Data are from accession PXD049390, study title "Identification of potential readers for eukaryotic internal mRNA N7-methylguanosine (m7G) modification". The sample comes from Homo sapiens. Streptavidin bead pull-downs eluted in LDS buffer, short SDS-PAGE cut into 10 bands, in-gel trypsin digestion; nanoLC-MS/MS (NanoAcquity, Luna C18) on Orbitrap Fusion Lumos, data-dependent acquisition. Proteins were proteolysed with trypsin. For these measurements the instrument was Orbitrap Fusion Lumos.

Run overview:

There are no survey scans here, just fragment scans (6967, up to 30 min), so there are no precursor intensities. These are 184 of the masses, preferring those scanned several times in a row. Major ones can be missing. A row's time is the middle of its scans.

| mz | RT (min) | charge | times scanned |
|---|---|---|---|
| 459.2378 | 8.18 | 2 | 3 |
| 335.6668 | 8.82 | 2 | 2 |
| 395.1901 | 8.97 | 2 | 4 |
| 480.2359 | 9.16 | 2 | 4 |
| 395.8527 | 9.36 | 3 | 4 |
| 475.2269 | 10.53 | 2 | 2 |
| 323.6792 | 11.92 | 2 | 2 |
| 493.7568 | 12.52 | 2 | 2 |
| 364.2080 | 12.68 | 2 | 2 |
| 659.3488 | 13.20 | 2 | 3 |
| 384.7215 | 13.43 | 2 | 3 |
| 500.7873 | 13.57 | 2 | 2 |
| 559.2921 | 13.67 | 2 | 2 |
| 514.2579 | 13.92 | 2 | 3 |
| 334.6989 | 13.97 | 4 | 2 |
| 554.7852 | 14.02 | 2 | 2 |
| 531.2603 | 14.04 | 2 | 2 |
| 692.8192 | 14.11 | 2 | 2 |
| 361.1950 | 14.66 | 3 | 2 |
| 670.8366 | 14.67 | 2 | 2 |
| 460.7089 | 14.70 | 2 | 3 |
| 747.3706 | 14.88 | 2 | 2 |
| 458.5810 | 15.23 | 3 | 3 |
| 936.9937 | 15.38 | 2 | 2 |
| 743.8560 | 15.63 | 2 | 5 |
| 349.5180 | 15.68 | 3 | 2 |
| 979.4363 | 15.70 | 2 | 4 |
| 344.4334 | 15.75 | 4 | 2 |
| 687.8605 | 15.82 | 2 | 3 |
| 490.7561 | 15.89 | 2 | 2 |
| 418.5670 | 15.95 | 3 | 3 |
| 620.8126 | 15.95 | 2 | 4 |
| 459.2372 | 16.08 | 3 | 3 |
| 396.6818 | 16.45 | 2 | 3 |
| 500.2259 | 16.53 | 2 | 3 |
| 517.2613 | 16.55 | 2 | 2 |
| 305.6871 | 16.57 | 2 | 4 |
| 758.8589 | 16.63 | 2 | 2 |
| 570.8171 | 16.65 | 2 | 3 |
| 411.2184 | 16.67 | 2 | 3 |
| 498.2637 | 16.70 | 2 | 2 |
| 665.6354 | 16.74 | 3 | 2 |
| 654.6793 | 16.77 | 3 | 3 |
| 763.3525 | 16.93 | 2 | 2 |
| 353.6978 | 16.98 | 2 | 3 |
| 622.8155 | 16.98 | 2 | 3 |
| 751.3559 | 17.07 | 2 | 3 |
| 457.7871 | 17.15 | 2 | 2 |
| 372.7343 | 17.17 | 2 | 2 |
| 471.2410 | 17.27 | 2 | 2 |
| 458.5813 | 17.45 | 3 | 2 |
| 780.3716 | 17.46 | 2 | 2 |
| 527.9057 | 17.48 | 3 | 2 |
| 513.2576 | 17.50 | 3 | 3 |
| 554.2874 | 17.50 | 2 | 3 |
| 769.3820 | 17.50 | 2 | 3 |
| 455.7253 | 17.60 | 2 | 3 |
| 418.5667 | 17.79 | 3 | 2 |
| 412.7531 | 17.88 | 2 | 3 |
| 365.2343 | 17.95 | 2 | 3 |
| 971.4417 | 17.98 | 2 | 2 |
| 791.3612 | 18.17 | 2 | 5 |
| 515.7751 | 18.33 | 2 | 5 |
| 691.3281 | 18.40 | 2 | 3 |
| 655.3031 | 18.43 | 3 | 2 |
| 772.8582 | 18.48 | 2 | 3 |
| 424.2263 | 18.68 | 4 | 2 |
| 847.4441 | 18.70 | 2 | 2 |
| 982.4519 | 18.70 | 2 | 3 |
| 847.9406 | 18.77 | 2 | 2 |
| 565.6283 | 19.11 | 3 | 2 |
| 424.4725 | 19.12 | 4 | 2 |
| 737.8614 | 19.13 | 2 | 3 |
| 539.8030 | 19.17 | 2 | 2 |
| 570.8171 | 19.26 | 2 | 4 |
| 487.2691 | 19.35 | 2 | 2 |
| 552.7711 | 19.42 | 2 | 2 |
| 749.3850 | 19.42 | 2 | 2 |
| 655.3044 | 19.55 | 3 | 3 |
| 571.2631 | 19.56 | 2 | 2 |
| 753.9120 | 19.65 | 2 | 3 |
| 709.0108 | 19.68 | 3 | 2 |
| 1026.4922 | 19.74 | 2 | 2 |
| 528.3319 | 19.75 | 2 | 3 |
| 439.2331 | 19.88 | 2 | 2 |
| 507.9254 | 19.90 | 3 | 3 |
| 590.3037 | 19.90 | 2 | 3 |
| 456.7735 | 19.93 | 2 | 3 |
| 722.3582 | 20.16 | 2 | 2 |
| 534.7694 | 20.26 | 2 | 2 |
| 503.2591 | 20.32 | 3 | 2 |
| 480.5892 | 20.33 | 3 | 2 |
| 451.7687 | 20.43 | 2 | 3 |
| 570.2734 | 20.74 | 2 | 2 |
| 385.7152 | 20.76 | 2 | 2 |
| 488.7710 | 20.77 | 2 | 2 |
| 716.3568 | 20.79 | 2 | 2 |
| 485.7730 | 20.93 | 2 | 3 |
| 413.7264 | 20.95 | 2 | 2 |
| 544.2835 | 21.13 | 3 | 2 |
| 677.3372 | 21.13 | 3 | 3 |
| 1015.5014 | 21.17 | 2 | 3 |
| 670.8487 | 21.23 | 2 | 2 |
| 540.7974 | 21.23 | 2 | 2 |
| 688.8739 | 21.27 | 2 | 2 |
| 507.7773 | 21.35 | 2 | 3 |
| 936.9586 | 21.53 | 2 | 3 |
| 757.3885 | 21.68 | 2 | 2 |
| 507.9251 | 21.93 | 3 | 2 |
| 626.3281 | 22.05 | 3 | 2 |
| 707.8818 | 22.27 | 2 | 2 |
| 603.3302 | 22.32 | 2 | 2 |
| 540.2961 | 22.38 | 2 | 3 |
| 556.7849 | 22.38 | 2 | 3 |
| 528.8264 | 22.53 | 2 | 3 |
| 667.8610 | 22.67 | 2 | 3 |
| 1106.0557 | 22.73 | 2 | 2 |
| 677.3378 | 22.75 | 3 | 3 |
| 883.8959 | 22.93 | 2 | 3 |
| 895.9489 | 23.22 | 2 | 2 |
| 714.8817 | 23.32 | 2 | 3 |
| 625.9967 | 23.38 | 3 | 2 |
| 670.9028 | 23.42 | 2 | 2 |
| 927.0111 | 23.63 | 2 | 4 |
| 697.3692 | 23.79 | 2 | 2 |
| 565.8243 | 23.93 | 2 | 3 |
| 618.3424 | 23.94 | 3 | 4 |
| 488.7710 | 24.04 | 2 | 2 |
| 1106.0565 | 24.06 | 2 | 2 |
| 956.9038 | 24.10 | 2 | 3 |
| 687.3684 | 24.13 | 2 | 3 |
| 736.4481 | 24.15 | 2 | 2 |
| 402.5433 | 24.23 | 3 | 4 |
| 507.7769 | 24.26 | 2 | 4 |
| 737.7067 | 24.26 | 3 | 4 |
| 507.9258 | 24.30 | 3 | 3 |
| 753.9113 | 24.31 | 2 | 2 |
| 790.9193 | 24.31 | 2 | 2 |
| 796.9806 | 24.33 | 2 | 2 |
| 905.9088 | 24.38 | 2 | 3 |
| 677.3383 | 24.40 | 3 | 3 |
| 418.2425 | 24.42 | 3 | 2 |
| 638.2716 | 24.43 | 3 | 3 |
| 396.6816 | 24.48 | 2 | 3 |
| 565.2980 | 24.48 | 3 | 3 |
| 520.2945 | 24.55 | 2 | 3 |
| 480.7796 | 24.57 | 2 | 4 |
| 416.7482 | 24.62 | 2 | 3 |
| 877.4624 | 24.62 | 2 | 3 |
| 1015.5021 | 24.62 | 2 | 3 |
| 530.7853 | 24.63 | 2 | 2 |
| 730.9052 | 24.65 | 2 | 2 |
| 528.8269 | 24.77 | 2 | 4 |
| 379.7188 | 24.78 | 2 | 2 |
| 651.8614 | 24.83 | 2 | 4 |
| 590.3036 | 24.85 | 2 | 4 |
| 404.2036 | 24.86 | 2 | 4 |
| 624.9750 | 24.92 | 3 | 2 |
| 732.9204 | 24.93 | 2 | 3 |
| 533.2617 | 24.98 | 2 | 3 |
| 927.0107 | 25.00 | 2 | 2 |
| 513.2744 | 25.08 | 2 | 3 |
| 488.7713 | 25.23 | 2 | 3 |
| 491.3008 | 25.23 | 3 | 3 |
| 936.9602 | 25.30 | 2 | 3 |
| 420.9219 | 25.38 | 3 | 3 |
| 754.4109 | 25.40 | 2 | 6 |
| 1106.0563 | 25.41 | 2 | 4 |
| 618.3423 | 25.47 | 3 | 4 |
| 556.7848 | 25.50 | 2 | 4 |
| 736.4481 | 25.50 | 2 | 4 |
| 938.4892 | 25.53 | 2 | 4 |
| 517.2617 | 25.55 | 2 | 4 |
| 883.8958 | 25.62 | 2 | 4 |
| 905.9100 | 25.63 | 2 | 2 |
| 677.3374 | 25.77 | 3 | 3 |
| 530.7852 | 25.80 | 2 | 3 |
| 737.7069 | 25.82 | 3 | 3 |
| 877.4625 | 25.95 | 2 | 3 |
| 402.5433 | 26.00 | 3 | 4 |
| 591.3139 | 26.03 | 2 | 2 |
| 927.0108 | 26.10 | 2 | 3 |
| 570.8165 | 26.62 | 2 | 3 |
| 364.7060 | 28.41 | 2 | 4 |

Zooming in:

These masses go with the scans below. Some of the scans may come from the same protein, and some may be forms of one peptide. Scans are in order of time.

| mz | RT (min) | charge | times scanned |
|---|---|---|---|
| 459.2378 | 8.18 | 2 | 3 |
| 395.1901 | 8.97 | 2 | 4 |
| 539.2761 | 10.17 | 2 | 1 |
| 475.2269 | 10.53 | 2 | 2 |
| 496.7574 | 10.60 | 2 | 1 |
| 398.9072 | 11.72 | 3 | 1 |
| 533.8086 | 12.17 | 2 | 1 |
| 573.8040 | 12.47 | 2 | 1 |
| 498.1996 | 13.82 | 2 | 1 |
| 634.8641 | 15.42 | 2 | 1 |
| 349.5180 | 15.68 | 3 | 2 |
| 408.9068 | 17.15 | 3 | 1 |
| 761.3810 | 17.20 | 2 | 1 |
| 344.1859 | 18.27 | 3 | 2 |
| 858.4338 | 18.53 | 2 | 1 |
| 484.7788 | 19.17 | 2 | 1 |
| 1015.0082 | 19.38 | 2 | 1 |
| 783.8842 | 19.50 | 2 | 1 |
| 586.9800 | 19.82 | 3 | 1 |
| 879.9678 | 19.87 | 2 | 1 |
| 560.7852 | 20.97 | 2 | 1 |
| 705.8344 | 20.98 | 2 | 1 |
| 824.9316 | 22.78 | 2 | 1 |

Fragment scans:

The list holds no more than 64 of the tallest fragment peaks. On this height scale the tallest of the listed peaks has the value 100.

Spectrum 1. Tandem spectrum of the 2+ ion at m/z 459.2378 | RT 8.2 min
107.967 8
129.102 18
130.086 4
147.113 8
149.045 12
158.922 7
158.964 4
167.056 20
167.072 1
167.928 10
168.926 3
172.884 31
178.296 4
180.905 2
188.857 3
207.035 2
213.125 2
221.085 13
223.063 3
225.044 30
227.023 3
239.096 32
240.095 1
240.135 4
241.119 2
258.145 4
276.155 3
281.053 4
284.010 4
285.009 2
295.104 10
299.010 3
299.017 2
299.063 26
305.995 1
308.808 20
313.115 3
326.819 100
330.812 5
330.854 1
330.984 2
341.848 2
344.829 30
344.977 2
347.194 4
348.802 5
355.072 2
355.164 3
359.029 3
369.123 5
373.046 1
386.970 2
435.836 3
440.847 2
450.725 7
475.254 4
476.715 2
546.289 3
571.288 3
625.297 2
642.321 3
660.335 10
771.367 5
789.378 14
Match: KENAGAAEK
Certainty: very high
Source protein: Insulin-like growth factor 2 mRNA-binding protein 1 (IGF2BP1, Q9NZI8) (or a close relative)
Marked peaks: y(1)-H2O (129.102), y(1)-NH3 (130.086), y(1) (147.113), b(2)-H2O (240.135), b(2)-NH3 (241.119), b(2) (258.145), y(2) (276.155), y(3) (347.194), b(3)-NH3 (355.164), p-NH3++ (450.725), y(5) (475.254), y(6) (546.289), b(6) (571.288), b(7)-NH3 (625.297), b(7) (642.321), y(7) (660.335), b(8) (771.367), y(8) (789.378)

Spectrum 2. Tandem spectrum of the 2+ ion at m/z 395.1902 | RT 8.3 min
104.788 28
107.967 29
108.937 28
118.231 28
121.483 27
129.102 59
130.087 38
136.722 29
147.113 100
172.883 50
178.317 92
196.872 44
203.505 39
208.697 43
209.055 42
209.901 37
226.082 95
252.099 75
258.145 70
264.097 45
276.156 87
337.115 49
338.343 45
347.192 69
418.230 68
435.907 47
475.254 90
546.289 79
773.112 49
Relative to scan 1, this peptide measures about 128.10 Da lighter. Shared peaks include scan 1's y(1), y(2), y(3), y(5) and y(6).
Match: ENAGAAEK
Certainty: very high
Source protein: Insulin-like growth factor 2 mRNA-binding protein 1 (IGF2BP1, Q9NZI8) (or a close relative)
Marked peaks: y(1)-H2O (129.102), y(1)-NH3 (130.087), y(1) (147.113), b(2)-H2O (226.082), y(2)-H2O (258.145), y(2) (276.156), y(3) (347.192), y(4) (418.230), y(5) (475.254), y(6) (546.289)

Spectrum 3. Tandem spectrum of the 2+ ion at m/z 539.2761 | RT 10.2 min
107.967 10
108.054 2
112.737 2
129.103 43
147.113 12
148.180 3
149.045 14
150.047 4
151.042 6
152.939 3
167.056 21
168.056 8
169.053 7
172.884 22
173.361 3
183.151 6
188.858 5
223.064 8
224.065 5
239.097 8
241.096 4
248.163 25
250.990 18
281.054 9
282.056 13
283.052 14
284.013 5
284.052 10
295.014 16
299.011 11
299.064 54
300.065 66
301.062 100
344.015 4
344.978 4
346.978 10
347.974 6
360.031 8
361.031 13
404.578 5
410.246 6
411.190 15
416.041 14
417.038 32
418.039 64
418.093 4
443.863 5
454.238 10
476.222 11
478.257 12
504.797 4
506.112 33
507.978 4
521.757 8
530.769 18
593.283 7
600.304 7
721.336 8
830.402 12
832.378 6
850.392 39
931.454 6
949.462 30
Match: KVEQDTETK
Certainty: very high
Source protein: Insulin-like growth factor 2 mRNA-binding protein 1 (IGF2BP1, Q9NZI8)
Marked peaks: y(1)-H2O (129.103), y(1) (147.113), y(2) (248.163), y(4) (478.257), p-NH3++ (530.769), y(5) (593.283), b(5) (600.304), y(6) (721.336), b(7) (830.402), y(7)-H2O (832.378), y(7) (850.392), b(8) (931.454), y(8) (949.462)

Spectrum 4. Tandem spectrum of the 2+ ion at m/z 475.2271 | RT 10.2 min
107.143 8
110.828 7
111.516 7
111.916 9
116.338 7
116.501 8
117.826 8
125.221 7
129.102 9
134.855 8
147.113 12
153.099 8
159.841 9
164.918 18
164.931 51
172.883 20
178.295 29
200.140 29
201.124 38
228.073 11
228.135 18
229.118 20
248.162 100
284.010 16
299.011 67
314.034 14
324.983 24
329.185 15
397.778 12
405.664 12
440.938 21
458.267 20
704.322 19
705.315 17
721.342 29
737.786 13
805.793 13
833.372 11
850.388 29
Against scan 3, the neutral mass is about 128.10 Da lighter. The peaks in common include scan 3's y(1), y(2), y(6) and y(7).
Match: VEQDTETK
Certainty: high
Source protein: Insulin-like growth factor 2 mRNA-binding protein 1 (IGF2BP1, Q9NZI8)
Marked peaks: y(1)-H2O (129.102), y(1) (147.113), a(2) (201.124), b(2) (229.118), y(2) (248.162), a(3) (329.185), y(6)-NH3 (704.322), y(6) (721.342), y(7) (850.388)

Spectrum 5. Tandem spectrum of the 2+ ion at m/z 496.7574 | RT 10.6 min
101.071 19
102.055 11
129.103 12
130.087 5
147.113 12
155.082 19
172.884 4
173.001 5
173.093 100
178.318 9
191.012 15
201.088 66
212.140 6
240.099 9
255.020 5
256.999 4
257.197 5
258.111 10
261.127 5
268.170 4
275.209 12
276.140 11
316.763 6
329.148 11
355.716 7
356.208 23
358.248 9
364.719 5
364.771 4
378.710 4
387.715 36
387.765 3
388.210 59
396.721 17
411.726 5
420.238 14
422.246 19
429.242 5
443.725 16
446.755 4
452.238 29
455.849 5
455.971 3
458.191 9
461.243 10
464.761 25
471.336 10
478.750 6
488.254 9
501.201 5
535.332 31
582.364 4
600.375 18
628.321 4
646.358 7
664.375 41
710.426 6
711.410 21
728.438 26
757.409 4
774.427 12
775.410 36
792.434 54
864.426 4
Match: AEQEIM[Oxidation]KK
Certainty: very high
Source protein: Insulin-like growth factor 2 mRNA-binding protein 1 (IGF2BP1, Q9NZI8)
Marked peaks: immonium Q (101.071), immonium E (102.055), y(1)-H2O (129.103), y(1)-NH3 (130.087), y(1) (147.113), a(2) (173.093), b(2) (201.088), int(EQ-H2O) (240.099), y(2)-H2O (257.197), int(EQ) (258.111), int(IM[Oxidation]) (261.127), y(4)++ (268.170), y(2) (275.209), int(M[Oxidation]K) (276.140), b(3) (329.148), y(3)-CH4SO (358.248), y(6)-CH4SO++ (364.719), y(6)-H2O++ (387.715), y(6)-NH3++ (388.210), y(6)++ (396.721), y(3) (422.246), y(7)-CH4SO++ (429.242), y(7)-H2O++ (452.238), b(4) (458.191), y(7)++ (461.243), p-CH4SO++ (464.761), y(4)-CH4SO (471.336), y(4) (535.332), y(5)-CH4SO (600.375), y(5)-H2O (646.358), y(5) (664.375), y(6)-CH4SO (728.438), y(6)-H2O (774.427), y(6)-NH3 (775.410), y(6) (792.434)

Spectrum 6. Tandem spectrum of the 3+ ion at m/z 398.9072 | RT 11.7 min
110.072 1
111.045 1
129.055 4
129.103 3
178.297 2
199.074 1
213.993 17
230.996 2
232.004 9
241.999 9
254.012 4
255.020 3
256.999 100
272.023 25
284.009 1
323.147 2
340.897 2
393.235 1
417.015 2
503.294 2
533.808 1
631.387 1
Match: KGQHIKQLSR
Certainty: high
Source protein: Insulin-like growth factor 2 mRNA-binding protein 1 (IGF2BP1, Q9NZI8)
Marked peaks: immonium H (110.072), p-NH3+++ (393.235), y(4) (503.294), y(9)++ (533.808), y(5) (631.387)

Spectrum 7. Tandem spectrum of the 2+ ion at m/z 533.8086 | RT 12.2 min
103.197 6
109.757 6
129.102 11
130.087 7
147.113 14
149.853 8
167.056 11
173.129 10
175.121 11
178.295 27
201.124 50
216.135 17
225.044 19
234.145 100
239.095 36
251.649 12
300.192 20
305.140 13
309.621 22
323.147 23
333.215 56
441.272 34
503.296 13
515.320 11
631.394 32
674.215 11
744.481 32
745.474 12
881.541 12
Match: GQHIKQLSR
Certainty: very high
Source protein: Insulin-like growth factor 2 mRNA-binding protein 1 (IGF2BP1, Q9NZI8) (or a close relative)
Marked peaks: y(1) (175.121), b(3)-H2O (305.140), b(3) (323.147), y(7)++ (441.272), y(4) (503.296), y(5) (631.394), y(6) (744.481), y(7) (881.541)

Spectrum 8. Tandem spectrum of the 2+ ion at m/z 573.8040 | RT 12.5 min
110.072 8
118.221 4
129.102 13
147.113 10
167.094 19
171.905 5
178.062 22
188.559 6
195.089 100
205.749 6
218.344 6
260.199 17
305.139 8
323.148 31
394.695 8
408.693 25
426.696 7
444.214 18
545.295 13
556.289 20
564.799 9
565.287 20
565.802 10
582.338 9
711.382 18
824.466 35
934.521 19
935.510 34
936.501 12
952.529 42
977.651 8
Match: GHQLENHALK
Certainty: very high
Source protein: Insulin-like growth factor 2 mRNA-binding protein 1 (IGF2BP1, Q9NZI8)
Marked peaks: immonium H (110.072), y(1)-H2O (129.102), y(1) (147.113), a(2) (167.094), b(2) (195.089), y(2) (260.199), b(3)-H2O (305.139), b(3) (323.148), b(7)++ (408.693), b(8)++ (444.214), y(9)++ (545.295), p-H2O++ (564.799), p-NH3++ (565.287), y(5) (582.338), y(6) (711.382), y(7) (824.466), y(8)-H2O (934.521), y(8)-NH3 (935.510), y(8) (952.529)

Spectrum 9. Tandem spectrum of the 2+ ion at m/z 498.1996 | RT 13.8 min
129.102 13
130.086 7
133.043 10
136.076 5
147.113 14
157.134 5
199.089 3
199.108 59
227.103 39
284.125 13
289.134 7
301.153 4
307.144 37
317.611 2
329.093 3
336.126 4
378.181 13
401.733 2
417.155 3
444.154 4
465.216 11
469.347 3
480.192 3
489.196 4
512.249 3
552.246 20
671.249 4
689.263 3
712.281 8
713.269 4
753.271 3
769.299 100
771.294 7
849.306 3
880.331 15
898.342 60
Match: PEGC[Carbamidomethyl]SSAC[Carbamidomethyl]K
Certainty: very high
Source protein: Insulin-like growth factor 2 mRNA-binding protein 1 (IGF2BP1, Q9NZI8)
Marked peaks: y(1)-H2O (129.102), y(1)-NH3 (130.086), immonium C(cam) (133.043), y(1) (147.113), a(2) (199.108), b(2) (227.103), b(3) (284.125), y(2)-H2O (289.134), y(2) (307.144), y(3) (378.181), b(4) (444.154), y(4) (465.216), p-H2O++ (489.196), y(5) (552.246), b(7)-H2O (671.249), b(7) (689.263), y(6) (712.281), y(7) (769.299), y(8)-H2O (880.331), y(8) (898.342)

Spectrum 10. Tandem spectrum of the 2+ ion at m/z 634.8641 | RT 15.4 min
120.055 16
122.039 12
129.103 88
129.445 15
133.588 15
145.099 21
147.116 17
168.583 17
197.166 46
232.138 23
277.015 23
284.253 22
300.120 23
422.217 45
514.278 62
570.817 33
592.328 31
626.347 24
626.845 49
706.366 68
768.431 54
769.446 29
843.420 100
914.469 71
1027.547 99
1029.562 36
Match: KILAHNNFVGR
Certainty: very high
Source protein: Insulin-like growth factor 2 mRNA-binding protein 1 (IGF2BP1, Q9NZI8) (or a close relative)
Marked peaks: y(2) (232.138), y(7)++ (422.217), y(9)++ (514.278), y(10)++ (570.817), y(5) (592.328), p-NH3++ (626.347), y(6) (706.366), y(7) (843.420), y(8) (914.469), y(9) (1027.547)

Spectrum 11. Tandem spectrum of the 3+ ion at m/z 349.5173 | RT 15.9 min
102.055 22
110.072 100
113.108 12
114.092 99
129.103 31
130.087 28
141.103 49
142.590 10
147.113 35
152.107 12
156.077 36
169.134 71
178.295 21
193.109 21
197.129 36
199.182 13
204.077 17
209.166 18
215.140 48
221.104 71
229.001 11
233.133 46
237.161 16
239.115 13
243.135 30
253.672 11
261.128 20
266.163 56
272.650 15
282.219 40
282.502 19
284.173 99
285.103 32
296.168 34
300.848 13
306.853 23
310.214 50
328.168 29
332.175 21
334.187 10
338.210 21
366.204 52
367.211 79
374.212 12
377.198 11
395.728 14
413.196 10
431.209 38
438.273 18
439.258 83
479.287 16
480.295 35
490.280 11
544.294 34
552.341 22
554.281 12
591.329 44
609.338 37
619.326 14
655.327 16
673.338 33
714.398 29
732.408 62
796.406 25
Match: M[Oxidation]ILEIM[Oxidation]HK
Certainty: very high
Source protein: Insulin-like growth factor 2 mRNA-binding protein 1 (IGF2BP1, Q9NZI8)
Marked peaks: immonium E (102.055), immonium H (110.072), y(1)-H2O (129.103), y(1)-NH3 (130.087), y(2)++ (142.590), y(1) (147.113), b(2)-CH4SO (197.129), a(2) (233.133), b(2) (261.128), y(2)-H2O (266.163), y(4)++ (272.650), y(2) (284.173), b(3)-CH4SO (310.214), y(5)-H2O++ (328.168), y(3)-CH4SO (367.211), b(3) (374.212), y(3)-H2O (413.196), y(3) (431.209), b(4)-CH4SO (439.258), y(4)-CH4SO (480.295), y(4) (544.294), b(5)-CH4SO (552.341), y(5)-CH4SO (609.338), y(5)-H2O (655.327), y(5) (673.338)

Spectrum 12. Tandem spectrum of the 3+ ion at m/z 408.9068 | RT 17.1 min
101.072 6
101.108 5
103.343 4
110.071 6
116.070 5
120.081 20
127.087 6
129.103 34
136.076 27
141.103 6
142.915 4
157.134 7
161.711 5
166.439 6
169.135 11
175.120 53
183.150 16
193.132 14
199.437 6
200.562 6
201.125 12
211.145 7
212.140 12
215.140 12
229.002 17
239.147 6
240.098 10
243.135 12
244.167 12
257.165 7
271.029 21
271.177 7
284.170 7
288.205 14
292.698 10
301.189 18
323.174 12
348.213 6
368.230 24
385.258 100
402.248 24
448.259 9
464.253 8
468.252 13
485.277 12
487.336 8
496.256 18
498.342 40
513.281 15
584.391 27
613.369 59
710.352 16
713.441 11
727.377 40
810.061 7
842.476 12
Match: KQQQVDIPLR
Certainty: very high
Source protein: Insulin-like growth factor 2 mRNA-binding protein 1 (IGF2BP1, Q9NZI8)
Marked peaks: immonium Q (101.072), a(1) (101.108), b(2)-H2O++ (120.081), y(1) (175.120), int(IP-CO) (183.150), y(3)++ (193.132), int(IP) (211.145), b(2) (257.165), y(2)-NH3 (271.177), y(2) (288.205), y(6)-NH3++ (348.213), y(3)-NH3 (368.230), y(3) (385.258), b(4)-NH3 (496.256), y(4) (498.342), b(4) (513.281), y(5) (613.369), b(6)-NH3 (710.352), b(6) (727.377)

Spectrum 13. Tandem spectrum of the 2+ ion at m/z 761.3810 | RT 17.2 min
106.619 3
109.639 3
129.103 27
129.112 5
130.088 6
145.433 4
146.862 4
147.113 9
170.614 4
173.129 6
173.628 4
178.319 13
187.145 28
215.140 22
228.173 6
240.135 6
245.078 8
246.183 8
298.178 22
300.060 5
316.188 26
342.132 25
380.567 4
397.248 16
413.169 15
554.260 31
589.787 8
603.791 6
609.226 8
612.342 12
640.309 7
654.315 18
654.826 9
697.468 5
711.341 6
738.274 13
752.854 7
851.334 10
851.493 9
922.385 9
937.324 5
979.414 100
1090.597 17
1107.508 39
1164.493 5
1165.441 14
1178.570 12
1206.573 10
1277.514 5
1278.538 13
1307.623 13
Match: TITVKGAIENC[Carbamidomethyl]C[Carbamidomethyl]R
Certainty: very high
Source protein: Insulin-like growth factor 2 mRNA-binding protein 1 (IGF2BP1, Q9NZI8)
Marked peaks: a(2) (187.145), b(2) (215.140), int(VK) (228.173), b(3)-H2O (298.178), b(3) (316.188), b(4)-H2O (397.248), y(9)++ (554.260), y(10)++ (603.791), y(4) (609.226), y(11)++ (654.315), y(5) (738.274), y(7) (922.385), y(8) (979.414), y(9) (1107.508), y(10) (1206.573), y(11) (1307.623)

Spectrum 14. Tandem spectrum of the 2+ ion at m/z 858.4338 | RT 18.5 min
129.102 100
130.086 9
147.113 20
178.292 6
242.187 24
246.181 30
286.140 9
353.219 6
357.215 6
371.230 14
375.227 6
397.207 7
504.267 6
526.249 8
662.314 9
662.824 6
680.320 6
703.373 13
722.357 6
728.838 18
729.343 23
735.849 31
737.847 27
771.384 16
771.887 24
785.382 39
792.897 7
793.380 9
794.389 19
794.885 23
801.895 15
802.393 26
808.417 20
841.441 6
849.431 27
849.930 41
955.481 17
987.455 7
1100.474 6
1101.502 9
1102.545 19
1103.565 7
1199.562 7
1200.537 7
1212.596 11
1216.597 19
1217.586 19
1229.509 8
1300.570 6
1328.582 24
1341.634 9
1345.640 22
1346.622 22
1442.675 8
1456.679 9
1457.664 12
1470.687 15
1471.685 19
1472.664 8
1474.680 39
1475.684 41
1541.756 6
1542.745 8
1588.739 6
Match: not identified

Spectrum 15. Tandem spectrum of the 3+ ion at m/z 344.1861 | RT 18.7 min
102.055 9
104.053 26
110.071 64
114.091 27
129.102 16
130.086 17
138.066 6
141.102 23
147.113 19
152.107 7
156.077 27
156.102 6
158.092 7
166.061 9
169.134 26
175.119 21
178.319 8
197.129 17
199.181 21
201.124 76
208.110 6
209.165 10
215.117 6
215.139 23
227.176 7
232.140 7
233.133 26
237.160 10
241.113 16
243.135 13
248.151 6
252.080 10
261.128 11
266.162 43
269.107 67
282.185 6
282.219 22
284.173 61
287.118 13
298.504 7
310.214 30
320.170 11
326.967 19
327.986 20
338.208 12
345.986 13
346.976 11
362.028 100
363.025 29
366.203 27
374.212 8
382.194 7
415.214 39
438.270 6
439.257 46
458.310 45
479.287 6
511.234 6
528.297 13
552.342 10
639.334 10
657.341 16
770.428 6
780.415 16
Compared with scan 11, this peptide measures about 15.99 Da lighter. Recurring here: scan 11's b(2), b(3), y(1) and y(2). Moved by the same mass: that scan's y(3) to 415.214, y(4) to 528.297, y(5) to 657.341.
Match: M[Oxidation]ILEIMHK
Certainty: very high
Source protein: Insulin-like growth factor 2 mRNA-binding protein 1 (IGF2BP1, Q9NZI8)
Marked peaks: immonium E (102.055), immonium M (104.053), immonium H (110.071), y(1)-H2O (129.102), y(1)-NH3 (130.086), y(1) (147.113), b(2)-CH4SO (197.129), y(3)++ (208.110), a(2) (233.133), b(2) (261.128), y(2)-H2O (266.162), y(2) (284.173), b(3)-CH4SO (310.214), y(5)-H2O++ (320.170), b(3) (374.212), int(IMH) (382.194), y(3) (415.214), b(4)-CH4SO (439.257), int(EIMH) (511.234), y(4) (528.297), b(5)-CH4SO (552.342), y(5)-H2O (639.334), y(5) (657.341), y(6) (770.428)

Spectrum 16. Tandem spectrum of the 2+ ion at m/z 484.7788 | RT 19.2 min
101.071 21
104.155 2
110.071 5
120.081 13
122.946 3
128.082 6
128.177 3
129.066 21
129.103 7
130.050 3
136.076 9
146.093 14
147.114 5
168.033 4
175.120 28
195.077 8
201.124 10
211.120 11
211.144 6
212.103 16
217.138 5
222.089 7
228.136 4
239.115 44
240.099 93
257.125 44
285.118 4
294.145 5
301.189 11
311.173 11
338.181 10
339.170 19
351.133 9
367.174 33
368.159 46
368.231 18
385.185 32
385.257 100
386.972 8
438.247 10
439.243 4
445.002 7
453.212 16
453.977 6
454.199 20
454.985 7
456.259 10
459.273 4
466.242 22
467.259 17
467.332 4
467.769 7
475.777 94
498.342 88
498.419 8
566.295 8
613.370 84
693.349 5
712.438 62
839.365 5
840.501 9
Against scan 12, the neutral mass is about 256.16 Da lighter. The peaks in common include that scan's y(1), y(3), y(4) and y(5). Shifted by that mass: scan 12's b(4) to 257.125 (b(2) here).
Match: QQVDIPLR
Certainty: very high
Source protein: Insulin-like growth factor 2 mRNA-binding protein 1 (IGF2BP1, Q9NZI8)
Marked peaks: a(1) (101.071), y(1) (175.120), int(IP) (211.144), int(QV) (228.136), b(2)-H2O (239.115), b(2)-NH3 (240.099), b(2) (257.125), b(3)-H2O (338.181), b(3)-NH3 (339.170), y(3)-NH3 (368.231), y(3) (385.257), b(4)-H2O (453.212), b(4)-NH3 (454.199), p-H2O++ (475.777), y(4) (498.342), b(5)-H2O (566.295), y(5) (613.370), y(6) (712.438), y(7) (840.501)

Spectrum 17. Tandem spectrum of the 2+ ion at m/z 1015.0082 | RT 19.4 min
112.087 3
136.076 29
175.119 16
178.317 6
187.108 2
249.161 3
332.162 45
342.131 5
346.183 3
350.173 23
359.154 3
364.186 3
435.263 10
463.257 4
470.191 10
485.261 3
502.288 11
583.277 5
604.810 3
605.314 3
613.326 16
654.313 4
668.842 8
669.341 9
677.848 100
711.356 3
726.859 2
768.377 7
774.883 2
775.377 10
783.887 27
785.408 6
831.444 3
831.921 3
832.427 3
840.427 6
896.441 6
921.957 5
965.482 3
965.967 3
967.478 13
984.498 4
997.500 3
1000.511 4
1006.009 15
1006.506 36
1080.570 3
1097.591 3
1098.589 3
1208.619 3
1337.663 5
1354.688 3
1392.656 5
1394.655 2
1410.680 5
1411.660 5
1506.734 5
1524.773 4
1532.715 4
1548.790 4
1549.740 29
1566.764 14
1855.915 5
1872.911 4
Match: VSYIPDEQIAQGPENGRR
Certainty: very high
Source protein: Insulin-like growth factor 2 mRNA-binding protein 1 (IGF2BP1, Q9NZI8)
Marked peaks: immonium R-NH3 (112.087), immonium Y (136.076), y(1) (175.119), b(2) (187.108), b(3)-H2O (332.162), int(PDE) (342.131), b(3) (350.173), int(SYI) (364.186), a(4) (435.263), b(4) (463.257), int(PDEQ) (470.191), y(4)-NH3 (485.261), y(4) (502.288), int(PDEQI) (583.277), y(11)-NH3++ (604.810), y(11)-NH3++ 13C (605.314), y(11)++ (613.326), int(PDEQIA) (654.313), y(12)-H2O++ (668.842), y(12)-NH3++ (669.341), y(12)++ (677.848), y(6)-NH3 (711.356), y(13)-NH3++ (726.859), y(7)-NH3 (768.377), y(14)-H2O++ (774.883), y(14)-NH3++ (775.377), y(14)++ (783.887), y(7) (785.408), y(15)-NH3++ (831.921), y(15)-NH3++ 13C (832.427), y(15)++ (840.427), y(8)-NH3 (896.441), y(16)++ (921.957), y(17)++ (965.482), y(9)-NH3 (967.478), y(9) (984.498), p-H2O++ (1006.009), p-NH3++ (1006.506), y(10)-NH3 (1080.570), y(10) (1097.591), y(10) 13C (1098.589), y(11)-NH3 (1208.619), y(12)-NH3 (1337.663), y(12) (1354.688), y(14)-NH3 (1549.740), y(14) (1566.764)

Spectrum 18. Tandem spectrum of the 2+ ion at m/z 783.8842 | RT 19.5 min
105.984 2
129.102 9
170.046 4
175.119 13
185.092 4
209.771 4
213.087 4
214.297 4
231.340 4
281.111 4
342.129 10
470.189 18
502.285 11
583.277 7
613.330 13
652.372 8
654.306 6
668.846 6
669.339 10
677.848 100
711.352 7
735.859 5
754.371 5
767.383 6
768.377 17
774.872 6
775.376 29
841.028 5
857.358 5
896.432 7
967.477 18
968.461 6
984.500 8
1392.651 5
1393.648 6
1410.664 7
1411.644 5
Against scan 17, the neutral mass is about 462.25 Da lighter. The peaks in common include scan 17's y(1), y(4), y(9), y(11)++ and y(12)++.
Match: PDEQIAQGPENGRR
Certainty: very high
Source protein: Insulin-like growth factor 2 mRNA-binding protein 1 (IGF2BP1, Q9NZI8)
Marked peaks: y(1) (175.119), a(2) (185.092), b(2) (213.087), b(3) (342.129), b(4) (470.189), y(4) (502.285), b(5) (583.277), y(11)++ (613.330), b(6) (654.306), y(12)-H2O++ (668.846), y(12)-NH3++ (669.339), y(12)++ (677.848), y(6)-NH3 (711.352), y(7)-H2O (767.383), y(7)-NH3 (768.377), p-H2O++ (774.872), p-NH3++ (775.376), y(8)-NH3 (896.432), y(9)-NH3 (967.477), y(9) (984.500), b(13) (1392.651), b(13) 13C (1393.648)

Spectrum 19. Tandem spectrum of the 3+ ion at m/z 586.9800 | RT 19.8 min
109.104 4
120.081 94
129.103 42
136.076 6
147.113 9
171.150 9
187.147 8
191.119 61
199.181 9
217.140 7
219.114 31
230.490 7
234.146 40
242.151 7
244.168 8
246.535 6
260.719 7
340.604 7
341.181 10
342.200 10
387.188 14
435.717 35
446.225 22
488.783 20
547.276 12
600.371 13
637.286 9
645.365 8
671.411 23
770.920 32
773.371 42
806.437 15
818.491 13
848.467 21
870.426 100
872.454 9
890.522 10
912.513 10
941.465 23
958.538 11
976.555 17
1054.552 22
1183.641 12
Match: FASASIKIAPPETPDSK
Certainty: very high
Source protein: Insulin-like growth factor 2 mRNA-binding protein 1 (IGF2BP1, Q9NZI8)
Marked peaks: immonium F (120.081), y(1)-H2O (129.103), y(1) (147.113), a(2) (191.119), b(2) (219.114), y(2) (234.146), y(7)++ (387.188), y(8)++ (435.717), y(4) (446.225), y(5) (547.276), int(PPETPD) (637.286), y(15)++ (770.920), y(7) (773.371), y(16)++ (806.437), b(8) (818.491), y(8) (870.426), y(9) (941.465), y(10) (1054.552)

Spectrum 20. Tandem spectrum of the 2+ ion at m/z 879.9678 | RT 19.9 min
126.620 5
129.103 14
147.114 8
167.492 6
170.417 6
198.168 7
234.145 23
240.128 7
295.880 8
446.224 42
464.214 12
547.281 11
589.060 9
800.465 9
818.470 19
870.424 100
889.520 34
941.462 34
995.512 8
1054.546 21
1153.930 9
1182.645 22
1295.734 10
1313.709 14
The same neutral mass as scan 19, in a different charge state and at about the same time. Recurring here: scan 19's y(1), y(2), y(4), y(5), y(8), y(9) and y(10).
Match: FASASIKIAPPETPDSK
Certainty: very high
Source protein: Insulin-like growth factor 2 mRNA-binding protein 1 (IGF2BP1, Q9NZI8)
Marked peaks: y(1)-H2O (129.103), y(1) (147.114), y(2) (234.145), y(4) (446.224), b(5) (464.214), y(5) (547.281), b(8)-H2O (800.465), b(8) (818.470), y(8) (870.424), b(9) (889.520), y(9) (941.462), y(10) (1054.546), y(11) (1182.645), y(12) (1295.734), b(13) (1313.709)

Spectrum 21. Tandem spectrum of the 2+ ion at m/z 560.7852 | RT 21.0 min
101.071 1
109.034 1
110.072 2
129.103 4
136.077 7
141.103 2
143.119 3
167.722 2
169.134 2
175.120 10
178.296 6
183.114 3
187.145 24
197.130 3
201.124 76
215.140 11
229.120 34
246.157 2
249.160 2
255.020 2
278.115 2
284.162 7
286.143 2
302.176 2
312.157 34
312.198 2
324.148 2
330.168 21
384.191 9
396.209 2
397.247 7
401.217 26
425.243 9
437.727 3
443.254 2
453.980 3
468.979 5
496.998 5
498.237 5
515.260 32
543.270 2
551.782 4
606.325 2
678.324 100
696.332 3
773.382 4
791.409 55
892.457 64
Match: DLTLYNPER
Certainty: very high
Source protein: Insulin-like growth factor 2 mRNA-binding protein 1 (IGF2BP1, Q9NZI8)
Marked peaks: immonium Y (136.077), y(1) (175.120), int(LT-CO) (187.145), int(LT-H2O) (197.130), a(2) (201.124), int(LT) (215.140), b(2) (229.120), int(YN) (278.115), a(3) (302.176), b(3)-H2O (312.157), b(3) (330.168), y(3)-NH3 (384.191), y(6)++ (396.209), y(3) (401.217), b(4)-H2O (425.243), y(7)-H2O++ (437.727), b(4) (443.254), y(4)-NH3 (498.237), y(4) (515.260), p-H2O++ (551.782), y(5) (678.324), y(6) (791.409), y(7) (892.457)

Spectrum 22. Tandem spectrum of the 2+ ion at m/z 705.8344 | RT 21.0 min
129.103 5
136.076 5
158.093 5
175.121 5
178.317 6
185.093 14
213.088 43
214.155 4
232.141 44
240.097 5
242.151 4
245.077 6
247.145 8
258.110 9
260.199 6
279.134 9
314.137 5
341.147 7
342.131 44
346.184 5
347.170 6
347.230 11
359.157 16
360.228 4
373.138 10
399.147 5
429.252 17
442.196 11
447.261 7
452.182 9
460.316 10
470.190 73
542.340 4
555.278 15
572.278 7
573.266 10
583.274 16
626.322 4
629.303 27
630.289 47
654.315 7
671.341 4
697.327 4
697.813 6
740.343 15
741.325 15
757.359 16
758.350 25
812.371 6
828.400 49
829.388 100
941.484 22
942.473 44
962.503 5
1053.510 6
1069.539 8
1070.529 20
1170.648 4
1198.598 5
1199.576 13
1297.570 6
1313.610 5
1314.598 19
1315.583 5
Relative to scan 18, this peptide measures about 156.10 Da lighter. Recurring here: scan 18's b(2), b(3), b(4), b(5), b(6) and y(1). Moved by the same mass: scan 18's y(4) to 346.184 (y(3) here), y(9) to 828.400 (y(8) here).
Match: PDEQIAQGPENGR
Certainty: very high
Source protein: Insulin-like growth factor 2 mRNA-binding protein 1 (IGF2BP1, Q9NZI8)
Marked peaks: y(1)-NH3 (158.093), y(1) (175.121), a(2) (185.093), b(2) (213.088), int(QI-CO) (214.155), y(2) (232.141), int(EQ-H2O) (240.097), int(QI) (242.151), int(DE) (245.077), int(EQ) (258.110), a(3) (314.137), int(PEN) (341.147), b(3) (342.131), y(3) (346.184), int(DEQ) (373.138), a(4) (442.196), b(4)-H2O (452.182), b(4) (470.190), a(5) (555.278), y(5) (572.278), b(5) (583.274), y(6) (629.303), b(6) (654.315), p-NH3++ (697.327), y(7) (757.359), y(8) (828.400), y(9) (941.484), y(10) (1069.539), y(12) (1313.610)

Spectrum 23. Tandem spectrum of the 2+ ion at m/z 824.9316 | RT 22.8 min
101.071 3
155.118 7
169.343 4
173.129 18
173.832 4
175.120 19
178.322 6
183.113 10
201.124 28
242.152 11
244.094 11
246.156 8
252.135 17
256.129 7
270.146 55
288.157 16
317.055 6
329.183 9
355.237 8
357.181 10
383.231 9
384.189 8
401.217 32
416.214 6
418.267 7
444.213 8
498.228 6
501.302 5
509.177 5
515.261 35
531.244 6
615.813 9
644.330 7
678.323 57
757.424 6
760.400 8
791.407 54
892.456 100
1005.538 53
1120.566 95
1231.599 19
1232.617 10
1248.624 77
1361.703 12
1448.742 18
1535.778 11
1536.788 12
Relative to scan 21, this peptide measures about 528.29 Da heavier. Recurring here: scan 21's y(1), y(3), y(4), y(5), y(6) and y(7).
Match: ISSLQDLTLYNPER
Certainty: very high
Source protein: Insulin-like growth factor 2 mRNA-binding protein 1 (IGF2BP1, Q9NZI8)
Marked peaks: immonium Q (101.071), a(2) (173.129), y(1) (175.120), b(2)-H2O (183.113), b(2) (201.124), int(LQ) (242.152), int(QD) (244.094), b(3)-H2O (270.146), b(3) (288.157), int(SLQ) (329.183), int(LQD) (357.181), b(4)-H2O (383.231), y(3)-NH3 (384.189), y(3) (401.217), int(SSLQ) (416.214), int(SLQD) (444.213), y(4)-NH3 (498.228), y(4) (515.261), y(10)-H2O++ (615.813), b(6) (644.330), y(5) (678.323), y(6) (791.407), y(7) (892.456), y(8) (1005.538), y(9) (1120.566), y(11) (1361.703), y(12) (1448.742), y(13) (1535.778), y(13) 13C (1536.788)

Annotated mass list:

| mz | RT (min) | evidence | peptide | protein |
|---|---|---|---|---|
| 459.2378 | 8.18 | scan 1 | KENAGAAEK | IGF2BP1 (or a close relative) |
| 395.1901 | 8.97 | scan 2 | ENAGAAEK | IGF2BP1 (or a close relative) |
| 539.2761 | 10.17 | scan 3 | KVEQDTETK | IGF2BP1 |
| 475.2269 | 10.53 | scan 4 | VEQDTETK | IGF2BP1 |
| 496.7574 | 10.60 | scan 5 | AEQEIM[Oxidation]KK | IGF2BP1 |
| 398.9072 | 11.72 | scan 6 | KGQHIKQLSR | IGF2BP1 |
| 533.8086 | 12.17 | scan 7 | GQHIKQLSR | IGF2BP1 (or a close relative) |
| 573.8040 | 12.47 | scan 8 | GHQLENHALK | IGF2BP1 |
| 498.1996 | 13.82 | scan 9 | PEGC[Carbamidomethyl]SSAC[Carbamidomethyl]K | IGF2BP1 |
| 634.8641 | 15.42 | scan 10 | KILAHNNFVGR | IGF2BP1 (or a close relative) |
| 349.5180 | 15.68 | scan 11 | M[Oxidation]ILEIM[Oxidation]HK | IGF2BP1 |
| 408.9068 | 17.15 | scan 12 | KQQQVDIPLR | IGF2BP1 |
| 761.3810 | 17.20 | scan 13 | TITVKGAIENC[Carbamidomethyl]C[Carbamidomethyl]R | IGF2BP1 |
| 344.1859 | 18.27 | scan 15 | M[Oxidation]ILEIMHK | IGF2BP1 |
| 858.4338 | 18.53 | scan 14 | unlabelled | - |
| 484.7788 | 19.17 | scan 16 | QQVDIPLR | IGF2BP1 |
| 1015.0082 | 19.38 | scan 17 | VSYIPDEQIAQGPENGRR | IGF2BP1 |
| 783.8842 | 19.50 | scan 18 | PDEQIAQGPENGRR | IGF2BP1 |
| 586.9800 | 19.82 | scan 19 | FASASIKIAPPETPDSK | IGF2BP1 |
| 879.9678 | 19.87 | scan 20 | FASASIKIAPPETPDSK | IGF2BP1 |
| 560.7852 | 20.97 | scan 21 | DLTLYNPER | IGF2BP1 |
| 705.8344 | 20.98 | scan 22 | PDEQIAQGPENGR | IGF2BP1 |
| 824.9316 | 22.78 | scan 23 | ISSLQDLTLYNPER | IGF2BP1 |

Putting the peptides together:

- Scans 1, 2, 3, 4, 5, 6, 7, 8, 9, 10, 11, 12, 13, 15, 16, 17, 18, 19, 20, 21, 22 and 23: 20 peptides of Insulin-like growth factor 2 mRNA-binding protein 1 (IGF2BP1, Q9NZI8). These scans cover residues 141-168, 190-199, 234-242, 250-266, 280-290, 301-309, 312-346 and 424-450 of its 577 residues. 4 of the peptides could also come from a close relative.